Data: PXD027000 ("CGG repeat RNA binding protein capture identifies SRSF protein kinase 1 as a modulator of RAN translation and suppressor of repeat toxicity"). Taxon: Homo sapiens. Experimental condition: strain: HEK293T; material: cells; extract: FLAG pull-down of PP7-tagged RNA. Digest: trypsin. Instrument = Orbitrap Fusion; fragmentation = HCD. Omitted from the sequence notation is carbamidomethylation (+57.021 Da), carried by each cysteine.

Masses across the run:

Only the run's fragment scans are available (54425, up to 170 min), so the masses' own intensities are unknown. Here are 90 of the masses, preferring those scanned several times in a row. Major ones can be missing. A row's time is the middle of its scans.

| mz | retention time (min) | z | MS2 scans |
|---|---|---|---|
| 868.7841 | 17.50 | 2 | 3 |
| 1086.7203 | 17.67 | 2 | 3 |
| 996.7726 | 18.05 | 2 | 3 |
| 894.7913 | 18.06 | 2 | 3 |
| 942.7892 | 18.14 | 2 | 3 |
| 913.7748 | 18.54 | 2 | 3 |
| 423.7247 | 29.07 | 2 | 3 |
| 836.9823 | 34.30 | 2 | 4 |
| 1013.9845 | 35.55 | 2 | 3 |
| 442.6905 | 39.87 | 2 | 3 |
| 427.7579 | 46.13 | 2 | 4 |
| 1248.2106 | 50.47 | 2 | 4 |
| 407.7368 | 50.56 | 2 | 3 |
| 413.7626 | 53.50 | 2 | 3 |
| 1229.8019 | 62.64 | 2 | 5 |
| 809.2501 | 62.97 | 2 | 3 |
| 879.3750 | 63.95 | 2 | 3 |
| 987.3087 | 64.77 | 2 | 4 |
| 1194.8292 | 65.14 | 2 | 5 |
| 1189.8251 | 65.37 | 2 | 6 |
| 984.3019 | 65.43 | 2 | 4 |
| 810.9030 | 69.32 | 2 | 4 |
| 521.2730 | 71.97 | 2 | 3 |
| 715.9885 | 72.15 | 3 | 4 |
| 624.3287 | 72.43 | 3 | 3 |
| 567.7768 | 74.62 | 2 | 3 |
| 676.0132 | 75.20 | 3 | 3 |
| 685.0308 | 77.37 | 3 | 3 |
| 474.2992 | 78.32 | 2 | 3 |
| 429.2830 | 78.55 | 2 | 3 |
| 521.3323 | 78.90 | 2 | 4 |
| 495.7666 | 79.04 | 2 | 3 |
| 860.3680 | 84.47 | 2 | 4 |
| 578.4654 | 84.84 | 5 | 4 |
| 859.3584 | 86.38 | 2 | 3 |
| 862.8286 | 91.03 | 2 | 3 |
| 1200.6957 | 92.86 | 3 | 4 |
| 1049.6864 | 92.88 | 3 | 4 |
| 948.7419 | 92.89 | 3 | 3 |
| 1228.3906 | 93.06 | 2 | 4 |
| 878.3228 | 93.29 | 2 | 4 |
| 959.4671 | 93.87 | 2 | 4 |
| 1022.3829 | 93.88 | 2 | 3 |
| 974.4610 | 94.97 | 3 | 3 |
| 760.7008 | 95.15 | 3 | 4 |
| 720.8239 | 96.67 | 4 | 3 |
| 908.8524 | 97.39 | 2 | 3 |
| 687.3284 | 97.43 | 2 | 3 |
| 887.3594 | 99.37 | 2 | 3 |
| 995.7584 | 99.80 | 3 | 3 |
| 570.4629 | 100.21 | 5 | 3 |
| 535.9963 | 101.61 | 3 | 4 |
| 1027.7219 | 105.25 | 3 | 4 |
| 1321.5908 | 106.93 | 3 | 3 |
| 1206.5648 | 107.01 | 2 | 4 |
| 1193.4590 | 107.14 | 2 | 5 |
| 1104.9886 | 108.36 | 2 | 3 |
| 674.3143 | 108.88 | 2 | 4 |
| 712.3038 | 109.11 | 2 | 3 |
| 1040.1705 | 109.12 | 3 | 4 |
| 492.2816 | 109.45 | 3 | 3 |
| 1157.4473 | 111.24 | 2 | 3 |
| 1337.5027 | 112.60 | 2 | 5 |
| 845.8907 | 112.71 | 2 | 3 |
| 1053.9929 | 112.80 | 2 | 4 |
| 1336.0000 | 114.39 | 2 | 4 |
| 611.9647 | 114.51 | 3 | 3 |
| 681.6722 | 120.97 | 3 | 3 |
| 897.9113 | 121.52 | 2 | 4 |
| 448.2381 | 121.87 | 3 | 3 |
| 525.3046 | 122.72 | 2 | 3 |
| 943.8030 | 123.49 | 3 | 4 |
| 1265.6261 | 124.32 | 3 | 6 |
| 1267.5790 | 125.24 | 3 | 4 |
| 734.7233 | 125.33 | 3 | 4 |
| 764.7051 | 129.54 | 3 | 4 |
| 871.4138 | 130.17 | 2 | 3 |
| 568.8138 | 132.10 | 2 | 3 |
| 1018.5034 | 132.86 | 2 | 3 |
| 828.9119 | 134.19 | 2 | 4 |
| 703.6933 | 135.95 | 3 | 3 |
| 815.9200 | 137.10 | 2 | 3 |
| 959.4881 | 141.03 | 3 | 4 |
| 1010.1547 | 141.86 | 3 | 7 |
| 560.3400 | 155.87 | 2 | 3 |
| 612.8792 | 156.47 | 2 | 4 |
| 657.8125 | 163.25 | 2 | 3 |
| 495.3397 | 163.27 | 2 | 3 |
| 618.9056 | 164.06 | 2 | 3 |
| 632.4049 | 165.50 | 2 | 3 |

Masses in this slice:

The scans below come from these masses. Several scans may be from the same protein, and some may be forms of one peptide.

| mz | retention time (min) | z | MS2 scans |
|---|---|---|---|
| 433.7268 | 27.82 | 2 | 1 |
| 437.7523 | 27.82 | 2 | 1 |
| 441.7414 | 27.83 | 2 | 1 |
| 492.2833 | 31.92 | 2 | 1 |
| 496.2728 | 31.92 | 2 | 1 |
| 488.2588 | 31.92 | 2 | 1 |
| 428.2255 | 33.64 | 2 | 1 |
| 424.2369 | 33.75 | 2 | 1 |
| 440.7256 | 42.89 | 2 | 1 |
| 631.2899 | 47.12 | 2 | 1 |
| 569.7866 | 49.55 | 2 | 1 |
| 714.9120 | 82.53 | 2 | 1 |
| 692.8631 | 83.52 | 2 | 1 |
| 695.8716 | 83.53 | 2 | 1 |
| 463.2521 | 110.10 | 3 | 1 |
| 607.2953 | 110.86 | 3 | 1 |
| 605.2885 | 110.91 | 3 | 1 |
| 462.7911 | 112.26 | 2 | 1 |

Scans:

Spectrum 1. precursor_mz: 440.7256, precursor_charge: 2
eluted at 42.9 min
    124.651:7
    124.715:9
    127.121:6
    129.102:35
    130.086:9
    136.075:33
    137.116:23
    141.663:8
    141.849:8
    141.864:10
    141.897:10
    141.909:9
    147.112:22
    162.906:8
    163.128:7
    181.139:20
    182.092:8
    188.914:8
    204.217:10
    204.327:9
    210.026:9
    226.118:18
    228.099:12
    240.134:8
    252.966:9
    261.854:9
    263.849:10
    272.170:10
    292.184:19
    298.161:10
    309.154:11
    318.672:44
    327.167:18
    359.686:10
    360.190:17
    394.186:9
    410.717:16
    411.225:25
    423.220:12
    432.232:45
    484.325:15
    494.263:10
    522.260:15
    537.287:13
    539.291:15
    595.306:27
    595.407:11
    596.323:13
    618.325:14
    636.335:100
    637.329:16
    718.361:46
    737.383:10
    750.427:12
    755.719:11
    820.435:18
What each peak is: y(1)-H2O = 137.116, y(2) = 292.184, y(5)++ = 298.161, y(3) = 423.220, y(4) = 494.263, y(5) = 595.306
Top hit: EGVTAMHK[Label:13C(6)15N(2)]
Confidence in the match: likely
Source protein: ATPase family AAA domain-containing protein 3A (ATAD3A, Q9NVI7) (or a close relative), if the peptide is right

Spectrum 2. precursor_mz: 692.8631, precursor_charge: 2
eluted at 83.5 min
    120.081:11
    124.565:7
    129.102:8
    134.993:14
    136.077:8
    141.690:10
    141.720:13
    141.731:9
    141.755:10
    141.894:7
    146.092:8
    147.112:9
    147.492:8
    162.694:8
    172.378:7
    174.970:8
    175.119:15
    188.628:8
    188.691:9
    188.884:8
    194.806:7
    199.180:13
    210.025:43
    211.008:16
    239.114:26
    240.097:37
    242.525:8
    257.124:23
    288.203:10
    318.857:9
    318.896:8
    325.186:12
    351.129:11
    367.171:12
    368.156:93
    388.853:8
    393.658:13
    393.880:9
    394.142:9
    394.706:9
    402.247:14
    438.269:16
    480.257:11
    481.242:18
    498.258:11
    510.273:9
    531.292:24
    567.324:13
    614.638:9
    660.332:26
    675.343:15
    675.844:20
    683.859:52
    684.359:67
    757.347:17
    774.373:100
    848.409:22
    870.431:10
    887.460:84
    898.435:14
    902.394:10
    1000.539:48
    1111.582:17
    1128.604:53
What each peak is: y(1) = 175.119, b(2)-H2O = 239.114, b(2)-NH3 = 240.097, b(2) = 257.124, y(2) = 288.203, b(3)-H2O = 367.171, b(3)-NH3 = 368.156, y(3) = 402.247, b(4)-H2O = 480.257, b(4)-NH3 = 481.242, b(4) = 498.258, y(4) = 531.292, y(5) = 660.332, parent-H2O++ = 683.859, parent-NH3++ = 684.359, y(6)-NH3 = 757.347, y(6) = 774.373, y(7)-NH3 = 870.431, y(7) = 887.460, y(8) = 1000.539, y(9)-NH3 = 1111.582, y(9) = 1128.604
Top hit: QQQLLNEENLR
Confidence in the match: near certain
Source protein: ATPase family AAA domain-containing protein 3A (ATAD3A, Q9NVI7) (or a close relative)

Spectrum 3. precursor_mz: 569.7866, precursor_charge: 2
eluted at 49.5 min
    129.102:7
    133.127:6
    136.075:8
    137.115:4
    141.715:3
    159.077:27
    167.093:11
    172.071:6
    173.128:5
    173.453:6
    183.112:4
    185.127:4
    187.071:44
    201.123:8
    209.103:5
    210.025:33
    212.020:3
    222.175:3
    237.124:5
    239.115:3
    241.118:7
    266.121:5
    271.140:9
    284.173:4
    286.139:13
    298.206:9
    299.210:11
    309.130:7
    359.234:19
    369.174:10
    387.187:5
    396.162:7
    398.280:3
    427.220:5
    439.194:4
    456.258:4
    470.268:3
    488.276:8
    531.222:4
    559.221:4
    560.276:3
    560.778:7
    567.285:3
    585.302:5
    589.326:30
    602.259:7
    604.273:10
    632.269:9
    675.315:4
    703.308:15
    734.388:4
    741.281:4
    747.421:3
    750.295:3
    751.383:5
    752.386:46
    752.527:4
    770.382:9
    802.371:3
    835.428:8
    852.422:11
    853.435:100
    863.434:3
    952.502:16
What each peak is: y(1)-H2O = 133.127, immonium Y = 136.075, a(2) = 159.077, internal-VT-CO = 173.128, internal-VT-H2O = 183.112, b(2) = 187.071, internal-VT = 201.123, internal-HA = 209.103, y(2) = 222.175, b(3) = 286.139, y(3) = 359.234, b(4)-H2O = 369.174, b(4) = 387.187, y(7)++ = 427.220, internal-TEHA = 439.194, y(4)-H2O = 470.268, y(4) = 488.276, internal-YTEH = 531.222, parent-H2O++ = 560.778, y(5) = 589.326, y(6) = 752.386, y(7)-H2O = 835.428, y(7) = 853.435, y(8) = 952.502
Top hit: DAVTYTEHAK[Label:2H(4)]
Confidence in the match: near certain
Source protein: Histone H4 (H4C1, P62805)

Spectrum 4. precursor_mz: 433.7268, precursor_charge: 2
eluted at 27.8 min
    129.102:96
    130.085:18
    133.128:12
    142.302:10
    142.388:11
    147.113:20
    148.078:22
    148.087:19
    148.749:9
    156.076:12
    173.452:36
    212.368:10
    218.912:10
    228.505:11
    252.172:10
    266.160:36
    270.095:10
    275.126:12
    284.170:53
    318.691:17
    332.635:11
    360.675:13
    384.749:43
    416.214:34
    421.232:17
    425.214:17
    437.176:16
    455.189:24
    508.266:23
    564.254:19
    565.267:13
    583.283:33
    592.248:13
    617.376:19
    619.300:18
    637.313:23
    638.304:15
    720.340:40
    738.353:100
What each peak is: y(1)-H2O = 129.102, y(1)-NH3 = 130.085, y(1) = 147.113, y(2)-H2O = 266.160, internal-HH = 275.126, y(2) = 284.170, b(6)++ = 360.675, y(3) = 421.232, parent-NH3++ = 425.214, internal-TESH = 455.189, y(4) = 508.266, b(5)-H2O = 565.267, b(5) = 583.283, y(5)-H2O = 619.300, y(5) = 637.313, b(6) = 720.340, y(6) = 738.353
Top hit: KTESHHK
Confidence in the match: near certain
Source protein: Histone H2A type 1-C (H2AC6, Q93077) (or a close relative)

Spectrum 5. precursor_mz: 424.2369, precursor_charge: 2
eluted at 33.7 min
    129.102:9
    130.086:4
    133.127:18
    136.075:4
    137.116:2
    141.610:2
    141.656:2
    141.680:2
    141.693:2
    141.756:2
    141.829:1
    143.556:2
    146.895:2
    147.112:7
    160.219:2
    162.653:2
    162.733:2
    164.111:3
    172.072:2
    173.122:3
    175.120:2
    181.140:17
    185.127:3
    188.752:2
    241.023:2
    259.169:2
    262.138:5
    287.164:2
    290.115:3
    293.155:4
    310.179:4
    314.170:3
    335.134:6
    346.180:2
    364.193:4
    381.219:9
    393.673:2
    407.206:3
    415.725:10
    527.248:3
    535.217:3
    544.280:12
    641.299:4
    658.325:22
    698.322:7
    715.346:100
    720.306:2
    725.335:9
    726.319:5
What each peak is: immonium Y = 136.075, y(1)-NH3 = 164.111, internal-GN = 172.072, b(2)-NH3 = 173.122, y(1) = 181.140, b(3)-NH3 = 287.164, y(2)-NH3 = 293.155, y(2) = 310.179, internal-GNY = 335.134, y(3)-NH3 = 364.193, y(3) = 381.219, parent-NH3++ = 415.725, y(4)-NH3 = 527.248, y(4) = 544.280, y(5)-NH3 = 641.299, y(5) = 658.325, y(6)-NH3 = 698.322, y(6) = 715.346
Top hit: K[Label:2H(4)]GNYAER[Label:13C(6)]
Confidence in the match: near certain
Source protein: Histone H2A type 1-C (H2AC6, Q93077) (or a close relative)

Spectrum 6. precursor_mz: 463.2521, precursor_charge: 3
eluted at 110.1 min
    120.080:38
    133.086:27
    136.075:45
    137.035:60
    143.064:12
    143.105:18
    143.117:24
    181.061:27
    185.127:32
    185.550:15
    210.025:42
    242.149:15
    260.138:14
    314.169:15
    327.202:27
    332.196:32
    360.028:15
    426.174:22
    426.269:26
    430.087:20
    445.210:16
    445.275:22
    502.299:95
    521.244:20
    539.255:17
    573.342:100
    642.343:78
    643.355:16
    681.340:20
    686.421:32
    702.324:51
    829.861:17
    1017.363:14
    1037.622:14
What each peak is: immonium F = 120.080, immonium Y = 136.075, y(1) = 185.127, internal-LAG = 242.149, y(2) = 332.196, b(4) = 426.174, y(3) = 445.275, y(4) = 502.299, b(5)-H2O = 521.244, b(5) = 539.255, y(5) = 573.342, y(6) = 686.421, b(6) = 702.324
Top hit: NSHSLYLAGIFR[Label:13C(6)15N(4)]
Confidence in the match: very likely
Source protein: Coatomer subunit gamma-2 (COPG2, Q9UBF2)

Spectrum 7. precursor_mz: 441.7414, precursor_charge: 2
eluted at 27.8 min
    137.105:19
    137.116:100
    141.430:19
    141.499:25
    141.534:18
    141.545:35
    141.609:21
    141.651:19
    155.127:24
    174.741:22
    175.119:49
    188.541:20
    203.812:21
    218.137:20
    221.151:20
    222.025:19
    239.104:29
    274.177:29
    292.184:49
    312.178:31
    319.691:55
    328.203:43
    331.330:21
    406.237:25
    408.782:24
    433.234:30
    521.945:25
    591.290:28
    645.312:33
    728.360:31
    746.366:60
What each peak is: y(1)-H2O = 137.116, y(1) = 155.127, y(2)-H2O = 274.177, y(2) = 292.184, parent-NH3++ = 433.234, b(5) = 591.290, y(5) = 645.312, b(6) = 728.360, y(6) = 746.366
Top hit: K[Label:13C(6)15N(2)]TESHHK[Label:13C(6)15N(2)]
Confidence in the match: near certain
Source protein: Histone H2A type 1-C (H2AC6, Q93077) (or a close relative)

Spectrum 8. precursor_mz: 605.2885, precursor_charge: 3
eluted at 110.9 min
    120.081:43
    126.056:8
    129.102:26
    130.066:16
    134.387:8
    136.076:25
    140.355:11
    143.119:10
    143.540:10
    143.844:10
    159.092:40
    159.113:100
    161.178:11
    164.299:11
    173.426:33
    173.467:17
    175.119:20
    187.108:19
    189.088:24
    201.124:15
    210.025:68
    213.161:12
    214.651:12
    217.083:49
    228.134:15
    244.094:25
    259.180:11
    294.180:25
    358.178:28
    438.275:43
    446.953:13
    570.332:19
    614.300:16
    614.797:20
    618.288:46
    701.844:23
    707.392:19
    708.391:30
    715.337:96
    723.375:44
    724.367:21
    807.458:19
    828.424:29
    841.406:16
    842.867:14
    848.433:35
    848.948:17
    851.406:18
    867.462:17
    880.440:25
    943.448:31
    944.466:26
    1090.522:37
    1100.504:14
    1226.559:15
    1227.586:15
What each peak is: immonium F = 120.081, y(1) = 175.119, b(2) = 228.134, y(6)++ = 358.178, y(10)++ = 614.300, y(10)++ isotope = 614.797, y(5) = 618.288, y(6) = 715.337, y(7) = 828.424, y(8) = 943.448, y(9) = 1090.522, y(10) = 1227.586
Top hit: INEMVHFDLPGQEER
Confidence in the match: near certain
Source protein: ATPase family AAA domain-containing protein 3A (ATAD3A, Q9NVI7)

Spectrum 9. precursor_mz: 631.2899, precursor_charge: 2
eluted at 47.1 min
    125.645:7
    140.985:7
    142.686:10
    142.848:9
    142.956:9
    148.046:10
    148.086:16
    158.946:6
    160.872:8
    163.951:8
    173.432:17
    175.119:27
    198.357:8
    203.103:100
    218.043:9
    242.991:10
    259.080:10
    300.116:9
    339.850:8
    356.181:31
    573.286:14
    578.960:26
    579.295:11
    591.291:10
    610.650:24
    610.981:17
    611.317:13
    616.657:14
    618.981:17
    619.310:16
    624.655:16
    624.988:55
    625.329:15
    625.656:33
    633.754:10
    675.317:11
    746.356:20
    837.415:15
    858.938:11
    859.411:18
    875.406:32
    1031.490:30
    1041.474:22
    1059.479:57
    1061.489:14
What each peak is: y(2) = 203.103, b(8) = 746.356, b(9) = 875.406, a(11) = 1031.490, b(11)-H2O = 1041.474, b(11) = 1059.479, y(11) = 1061.489
Top hit: AEGPGR[Label:13C(6)]GDEPSPS
Confidence in the match: toss-up
Source protein: ATPase family AAA domain-containing protein 3A (ATAD3A, Q9NVI7), if the peptide is right

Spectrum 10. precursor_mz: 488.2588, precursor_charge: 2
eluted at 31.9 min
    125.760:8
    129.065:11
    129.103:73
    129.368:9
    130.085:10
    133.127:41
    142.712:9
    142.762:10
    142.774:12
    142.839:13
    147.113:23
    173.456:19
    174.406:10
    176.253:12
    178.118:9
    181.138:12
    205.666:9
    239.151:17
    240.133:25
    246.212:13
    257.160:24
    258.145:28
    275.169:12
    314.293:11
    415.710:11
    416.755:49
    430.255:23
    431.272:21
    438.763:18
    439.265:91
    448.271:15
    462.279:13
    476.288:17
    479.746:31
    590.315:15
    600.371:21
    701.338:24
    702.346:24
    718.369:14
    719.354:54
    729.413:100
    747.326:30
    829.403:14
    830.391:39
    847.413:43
What each peak is: y(1)-H2O = 129.103, y(1)-NH3 = 130.085, y(1) = 147.113, b(2)-H2O = 239.151, b(2)-NH3 = 240.133, b(2) = 257.160, y(2)-NH3 = 258.145, y(2) = 275.169, parent-NH3++ = 479.746, y(5) = 590.315, b(6) = 701.338, y(6) = 719.354, b(7) = 829.403, y(7)-NH3 = 830.391, y(7) = 847.413
Top hit: KQEESVQK
Confidence in the match: near certain
Source protein: ATPase family AAA domain-containing protein 3A (ATAD3A, Q9NVI7) (or a close relative)

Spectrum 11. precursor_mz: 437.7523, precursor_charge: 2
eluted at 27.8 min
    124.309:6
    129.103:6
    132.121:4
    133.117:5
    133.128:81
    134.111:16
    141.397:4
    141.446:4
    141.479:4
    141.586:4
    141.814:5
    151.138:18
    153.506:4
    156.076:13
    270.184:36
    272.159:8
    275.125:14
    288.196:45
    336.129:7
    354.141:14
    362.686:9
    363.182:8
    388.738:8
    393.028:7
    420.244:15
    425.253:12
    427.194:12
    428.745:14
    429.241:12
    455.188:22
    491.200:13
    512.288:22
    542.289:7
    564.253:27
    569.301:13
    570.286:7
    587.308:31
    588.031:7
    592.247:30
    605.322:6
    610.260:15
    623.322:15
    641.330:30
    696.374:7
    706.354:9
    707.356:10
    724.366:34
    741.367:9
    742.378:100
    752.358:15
What each peak is: y(1)-H2O = 133.128, y(1)-NH3 = 134.111, y(1) = 151.138, y(2)-H2O = 270.184, internal-HH = 275.125, y(2) = 288.196, internal-ESH-H2O = 336.129, internal-ESH = 354.141, b(6)++ = 362.686, y(6)-NH3++ = 363.182, y(3) = 425.253, parent-H2O++ = 428.745, parent-NH3++ = 429.241, internal-TESH = 455.188, internal-ESHH = 491.200, y(4) = 512.288, b(5)-H2O = 569.301, b(5)-NH3 = 570.286, b(5) = 587.308, y(5)-H2O = 623.322, y(5) = 641.330, a(6) = 696.374, b(6)-H2O = 706.354, b(6) = 724.366, y(6) = 742.378
Top hit: K[Label:2H(4)]TESHHK[Label:2H(4)]
Confidence in the match: near certain
Source protein: Histone H2A type 1-C (H2AC6, Q93077) (or a close relative)

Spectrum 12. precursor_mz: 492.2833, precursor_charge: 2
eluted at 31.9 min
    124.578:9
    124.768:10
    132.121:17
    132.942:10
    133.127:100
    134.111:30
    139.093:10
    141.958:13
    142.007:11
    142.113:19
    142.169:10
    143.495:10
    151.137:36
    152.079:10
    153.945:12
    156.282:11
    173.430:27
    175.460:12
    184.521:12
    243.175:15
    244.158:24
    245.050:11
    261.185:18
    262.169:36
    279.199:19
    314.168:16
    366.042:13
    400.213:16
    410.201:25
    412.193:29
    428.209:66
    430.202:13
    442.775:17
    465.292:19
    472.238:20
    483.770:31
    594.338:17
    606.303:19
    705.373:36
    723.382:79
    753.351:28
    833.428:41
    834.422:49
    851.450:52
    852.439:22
What each peak is: y(1)-H2O = 133.127, y(1)-NH3 = 134.111, y(1) = 151.137, b(2)-H2O = 243.175, b(2)-NH3 = 244.158, b(2) = 261.185, y(2)-NH3 = 262.169, y(2) = 279.199, y(4) = 465.292, parent-NH3++ = 483.770, y(5) = 594.338, b(5) = 606.303, b(6) = 705.373, y(6) = 723.382, b(7) = 833.428, y(7)-NH3 = 834.422, y(7) = 851.450
Top hit: K[Label:2H(4)]QEESVQK[Label:2H(4)]
Confidence in the match: near certain
Source protein: ATPase family AAA domain-containing protein 3A (ATAD3A, Q9NVI7) (or a close relative)

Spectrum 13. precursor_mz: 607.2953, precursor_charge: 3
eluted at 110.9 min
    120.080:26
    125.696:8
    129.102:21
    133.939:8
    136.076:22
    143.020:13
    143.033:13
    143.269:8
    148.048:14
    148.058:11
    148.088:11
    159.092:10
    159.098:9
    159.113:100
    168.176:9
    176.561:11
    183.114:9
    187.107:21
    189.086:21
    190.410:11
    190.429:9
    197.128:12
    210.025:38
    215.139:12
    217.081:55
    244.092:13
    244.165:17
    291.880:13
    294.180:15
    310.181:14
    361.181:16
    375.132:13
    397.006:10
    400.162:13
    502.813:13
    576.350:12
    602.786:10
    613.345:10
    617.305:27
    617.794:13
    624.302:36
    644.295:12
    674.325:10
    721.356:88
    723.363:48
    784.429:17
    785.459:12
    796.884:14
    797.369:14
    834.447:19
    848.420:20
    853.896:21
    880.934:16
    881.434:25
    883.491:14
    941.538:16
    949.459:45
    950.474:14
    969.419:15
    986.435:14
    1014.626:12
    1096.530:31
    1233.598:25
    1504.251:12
Relative to scan 8, the neutral mass is about 6.02 Da heavier. Shifted by that mass, divided by the ion's charge: that scan's y(5) to 624.302, y(6) to 721.356, y(6)++ to 361.181, y(7) to 834.447, y(8) to 949.459.
What each peak is: immonium F = 120.080, y(2) = 310.181, y(6)++ = 361.181, internal-NEM = 375.132, internal-HFD = 400.162, y(10)++ = 617.305, y(5) = 624.302, y(6) = 721.356, y(13)++ = 796.884, y(7) = 834.447, y(14)++ = 853.896, y(8) = 949.459, b(8)-NH3 = 969.419, b(8) = 986.435, y(9) = 1096.530, y(10) = 1233.598
Top hit: INEMVHFDLPGQEER[Label:13C(6)]
Confidence in the match: near certain
Source protein: ATPase family AAA domain-containing protein 3A (ATAD3A, Q9NVI7)

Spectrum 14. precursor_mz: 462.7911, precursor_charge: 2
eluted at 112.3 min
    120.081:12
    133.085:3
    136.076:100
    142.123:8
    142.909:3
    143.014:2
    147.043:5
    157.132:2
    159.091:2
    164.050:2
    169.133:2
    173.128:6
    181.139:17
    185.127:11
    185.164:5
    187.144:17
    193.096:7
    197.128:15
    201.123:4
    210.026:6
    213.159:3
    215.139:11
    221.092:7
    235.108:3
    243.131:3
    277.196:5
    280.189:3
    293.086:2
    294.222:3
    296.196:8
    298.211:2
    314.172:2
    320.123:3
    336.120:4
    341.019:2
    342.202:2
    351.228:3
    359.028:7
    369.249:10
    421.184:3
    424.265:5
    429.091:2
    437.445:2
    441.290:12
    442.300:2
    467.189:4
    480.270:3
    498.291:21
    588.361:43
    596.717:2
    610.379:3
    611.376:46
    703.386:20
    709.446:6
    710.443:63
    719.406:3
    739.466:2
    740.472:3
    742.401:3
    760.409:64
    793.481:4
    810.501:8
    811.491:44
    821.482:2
What each peak is: y(1) = 185.127, a(2) = 187.144, b(2)-H2O = 197.128, b(2) = 215.139, b(3)-H2O = 296.196, y(2) = 298.211, internal-LEA = 314.172, internal-VLE = 342.202, y(3) = 369.249, y(4) = 498.291, y(5) = 611.376, y(6) = 710.443, y(7)-H2O = 793.481, y(7) = 811.491
Top hit: ITVLEALR[Label:13C(6)15N(4)]
Confidence in the match: near certain
Source protein: ATPase family AAA domain-containing protein 3A (ATAD3A, Q9NVI7) (or a close relative)

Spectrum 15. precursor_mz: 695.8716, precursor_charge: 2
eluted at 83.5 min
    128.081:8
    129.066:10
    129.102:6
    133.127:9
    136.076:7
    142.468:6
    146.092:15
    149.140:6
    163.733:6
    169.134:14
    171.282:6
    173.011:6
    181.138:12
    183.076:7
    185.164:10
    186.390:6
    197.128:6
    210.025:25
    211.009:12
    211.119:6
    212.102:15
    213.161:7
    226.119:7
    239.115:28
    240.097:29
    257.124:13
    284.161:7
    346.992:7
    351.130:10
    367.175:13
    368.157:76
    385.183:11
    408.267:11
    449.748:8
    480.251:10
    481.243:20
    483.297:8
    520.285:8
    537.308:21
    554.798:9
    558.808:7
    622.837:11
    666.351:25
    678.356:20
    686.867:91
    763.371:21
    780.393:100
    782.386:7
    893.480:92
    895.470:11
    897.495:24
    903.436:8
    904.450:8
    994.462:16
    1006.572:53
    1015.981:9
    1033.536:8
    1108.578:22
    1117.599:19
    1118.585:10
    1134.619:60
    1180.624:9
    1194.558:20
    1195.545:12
Relative to scan 2, this peptide measures about 6.02 Da heavier. The peaks in common include scan 2's b(2). Moved by the same mass: scan 2's y(1) to 181.138, y(3) to 408.267, y(4) to 537.308, y(5) to 666.351, y(6) to 780.393.
What each peak is: y(1) = 181.138, b(2)-H2O = 239.115, b(2)-NH3 = 240.097, b(2) = 257.124, b(3)-H2O = 367.175, b(3)-NH3 = 368.157, b(3) = 385.183, y(3) = 408.267, b(4)-H2O = 480.251, b(4)-NH3 = 481.243, y(4)-NH3 = 520.285, y(4) = 537.308, y(9)-H2O++ = 558.808, y(10)-H2O++ = 622.837, y(5) = 666.351, parent-H2O++ = 686.867, y(6)-NH3 = 763.371, y(6) = 780.393, y(7) = 893.480, y(8) = 1006.572, y(9)-NH3 = 1117.599, y(9) = 1134.619
Top hit: QQQLLNEENLR[Label:13C(6)]
Confidence in the match: near certain
Source protein: ATPase family AAA domain-containing protein 3A (ATAD3A, Q9NVI7) (or a close relative)

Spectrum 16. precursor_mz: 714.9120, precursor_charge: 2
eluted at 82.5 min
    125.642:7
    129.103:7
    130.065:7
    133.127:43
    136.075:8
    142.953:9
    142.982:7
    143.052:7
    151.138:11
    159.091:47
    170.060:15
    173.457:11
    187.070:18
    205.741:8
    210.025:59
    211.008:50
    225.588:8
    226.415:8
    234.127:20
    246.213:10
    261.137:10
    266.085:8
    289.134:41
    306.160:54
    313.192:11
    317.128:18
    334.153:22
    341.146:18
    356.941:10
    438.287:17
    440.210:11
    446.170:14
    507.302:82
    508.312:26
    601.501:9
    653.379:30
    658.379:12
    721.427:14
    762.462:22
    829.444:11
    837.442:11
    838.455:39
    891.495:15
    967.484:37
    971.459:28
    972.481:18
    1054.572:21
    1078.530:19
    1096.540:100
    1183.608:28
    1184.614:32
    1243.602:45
What each peak is: y(1)-H2O = 133.127, immonium Y = 136.075, y(1) = 151.138, b(2) = 246.213, y(11)++ = 658.379, y(7) = 762.462, y(8) = 891.495, y(9) = 1054.572, y(10) = 1183.608, y(10) isotope = 1184.614
Top hit: LK[Label:2H(4)]EYEAAVEQLK[Label:2H(4)]
Confidence in the match: likely
Source protein: ATPase family AAA domain-containing protein 3A (ATAD3A, Q9NVI7) (or a close relative), if the peptide is right

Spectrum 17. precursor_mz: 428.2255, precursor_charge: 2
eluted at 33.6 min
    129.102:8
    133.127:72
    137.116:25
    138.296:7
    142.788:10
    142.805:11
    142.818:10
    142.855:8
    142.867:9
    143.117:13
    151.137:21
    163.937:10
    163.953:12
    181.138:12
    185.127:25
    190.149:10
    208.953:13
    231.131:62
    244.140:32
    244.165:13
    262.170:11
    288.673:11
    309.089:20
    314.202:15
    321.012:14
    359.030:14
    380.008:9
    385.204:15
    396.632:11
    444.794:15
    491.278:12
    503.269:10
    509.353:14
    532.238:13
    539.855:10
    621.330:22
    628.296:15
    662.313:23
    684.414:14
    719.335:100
What each peak is: y(1) = 185.127, y(3) = 385.204, y(5) = 662.313, y(6) = 719.335
Top hit: K[Label:13C(6)15N(2)]GNYAER[Label:13C(6)15N(4)]
Confidence in the match: near certain
Source protein: Histone H2A type 1-C (H2AC6, Q93077) (or a close relative)

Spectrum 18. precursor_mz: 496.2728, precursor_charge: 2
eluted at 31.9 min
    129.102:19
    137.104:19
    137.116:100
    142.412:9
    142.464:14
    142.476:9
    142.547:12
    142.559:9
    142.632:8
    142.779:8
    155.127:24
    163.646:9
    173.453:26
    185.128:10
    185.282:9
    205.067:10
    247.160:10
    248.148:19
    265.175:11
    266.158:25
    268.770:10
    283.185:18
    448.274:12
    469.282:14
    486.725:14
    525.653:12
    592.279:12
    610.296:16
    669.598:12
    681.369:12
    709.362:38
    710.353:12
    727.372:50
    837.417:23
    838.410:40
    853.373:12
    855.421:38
What each peak is: y(1)-H2O = 137.116, y(1) = 155.127, b(2)-H2O = 247.160, b(2)-NH3 = 248.148, b(2) = 265.175, y(2)-NH3 = 266.158, y(2) = 283.185, y(4) = 469.282, b(5)-H2O = 592.279, b(5) = 610.296, a(6) = 681.369, b(6) = 709.362, y(6)-NH3 = 710.353, y(6) = 727.372, b(7) = 837.417, y(7)-NH3 = 838.410, y(7) = 855.421
Top hit: K[Label:13C(6)15N(2)]QEESVQK[Label:13C(6)15N(2)]
Confidence in the match: near certain
Source protein: ATPase family AAA domain-containing protein 3A (ATAD3A, Q9NVI7) (or a close relative)

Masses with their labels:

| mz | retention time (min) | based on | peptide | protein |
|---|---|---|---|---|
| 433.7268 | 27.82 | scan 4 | KTESHHK | H2AC6 (or a close relative) |
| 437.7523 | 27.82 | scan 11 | K[Label:2H(4)]TESHHK[Label:2H(4)] | H2AC6 (or a close relative) |
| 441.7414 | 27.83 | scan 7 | K[Label:13C(6)15N(2)]TESHHK[Label:13C(6)15N(2)] | H2AC6 (or a close relative) |
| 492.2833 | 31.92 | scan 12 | K[Label:2H(4)]QEESVQK[Label:2H(4)] | ATAD3A (or a close relative) |
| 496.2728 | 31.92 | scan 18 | K[Label:13C(6)15N(2)]QEESVQK[Label:13C(6)15N(2)] | ATAD3A (or a close relative) |
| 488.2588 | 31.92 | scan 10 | KQEESVQK | ATAD3A (or a close relative) |
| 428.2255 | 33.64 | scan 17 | K[Label:13C(6)15N(2)]GNYAER[Label:13C(6)15N(4)] | H2AC6 (or a close relative) |
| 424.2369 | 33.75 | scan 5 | K[Label:2H(4)]GNYAER[Label:13C(6)] | H2AC6 (or a close relative) |
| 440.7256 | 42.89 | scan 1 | EGVTAMHK[Label:13C(6)15N(2)] (uncertain) | ATAD3A (or a close relative), if the peptide is right |
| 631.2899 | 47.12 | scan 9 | AEGPGR[Label:13C(6)]GDEPSPS (uncertain) | ATAD3A, if the peptide is right |
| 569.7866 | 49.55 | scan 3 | DAVTYTEHAK[Label:2H(4)] | H4C1 |
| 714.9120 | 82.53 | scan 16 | LK[Label:2H(4)]EYEAAVEQLK[Label:2H(4)] (uncertain) | ATAD3A (or a close relative), if the peptide is right |
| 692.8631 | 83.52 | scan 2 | QQQLLNEENLR | ATAD3A (or a close relative) |
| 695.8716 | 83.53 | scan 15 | QQQLLNEENLR[Label:13C(6)] | ATAD3A (or a close relative) |
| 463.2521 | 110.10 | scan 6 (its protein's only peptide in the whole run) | NSHSLYLAGIFR[Label:13C(6)15N(4)] | COPG2 (rests on one peptide) |
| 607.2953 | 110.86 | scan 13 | INEMVHFDLPGQEER[Label:13C(6)] | ATAD3A |
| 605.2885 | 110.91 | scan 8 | INEMVHFDLPGQEER | ATAD3A |
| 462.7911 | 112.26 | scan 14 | ITVLEALR[Label:13C(6)15N(4)] | ATAD3A (or a close relative) |

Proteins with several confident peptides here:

- Scans 2, 8, 10, 12, 13, 14, 15 and 18: 4 peptides of ATPase family AAA domain-containing protein 3A (ATAD3A, Q9NVI7). These scans cover residues 147-165, 291-298 and 467-481 of its 586 residues. 3 of the peptides could also come from a close relative. Scans 1, 9 and 16 may belong here too.
- Scans 4, 5, 7, 11 and 17: 2 peptides of Histone H2A type 1-C (H2AC6, Q93077). These scans cover residues 37-43 and 120-126 of its 130 residues. Each could also come from a close relative.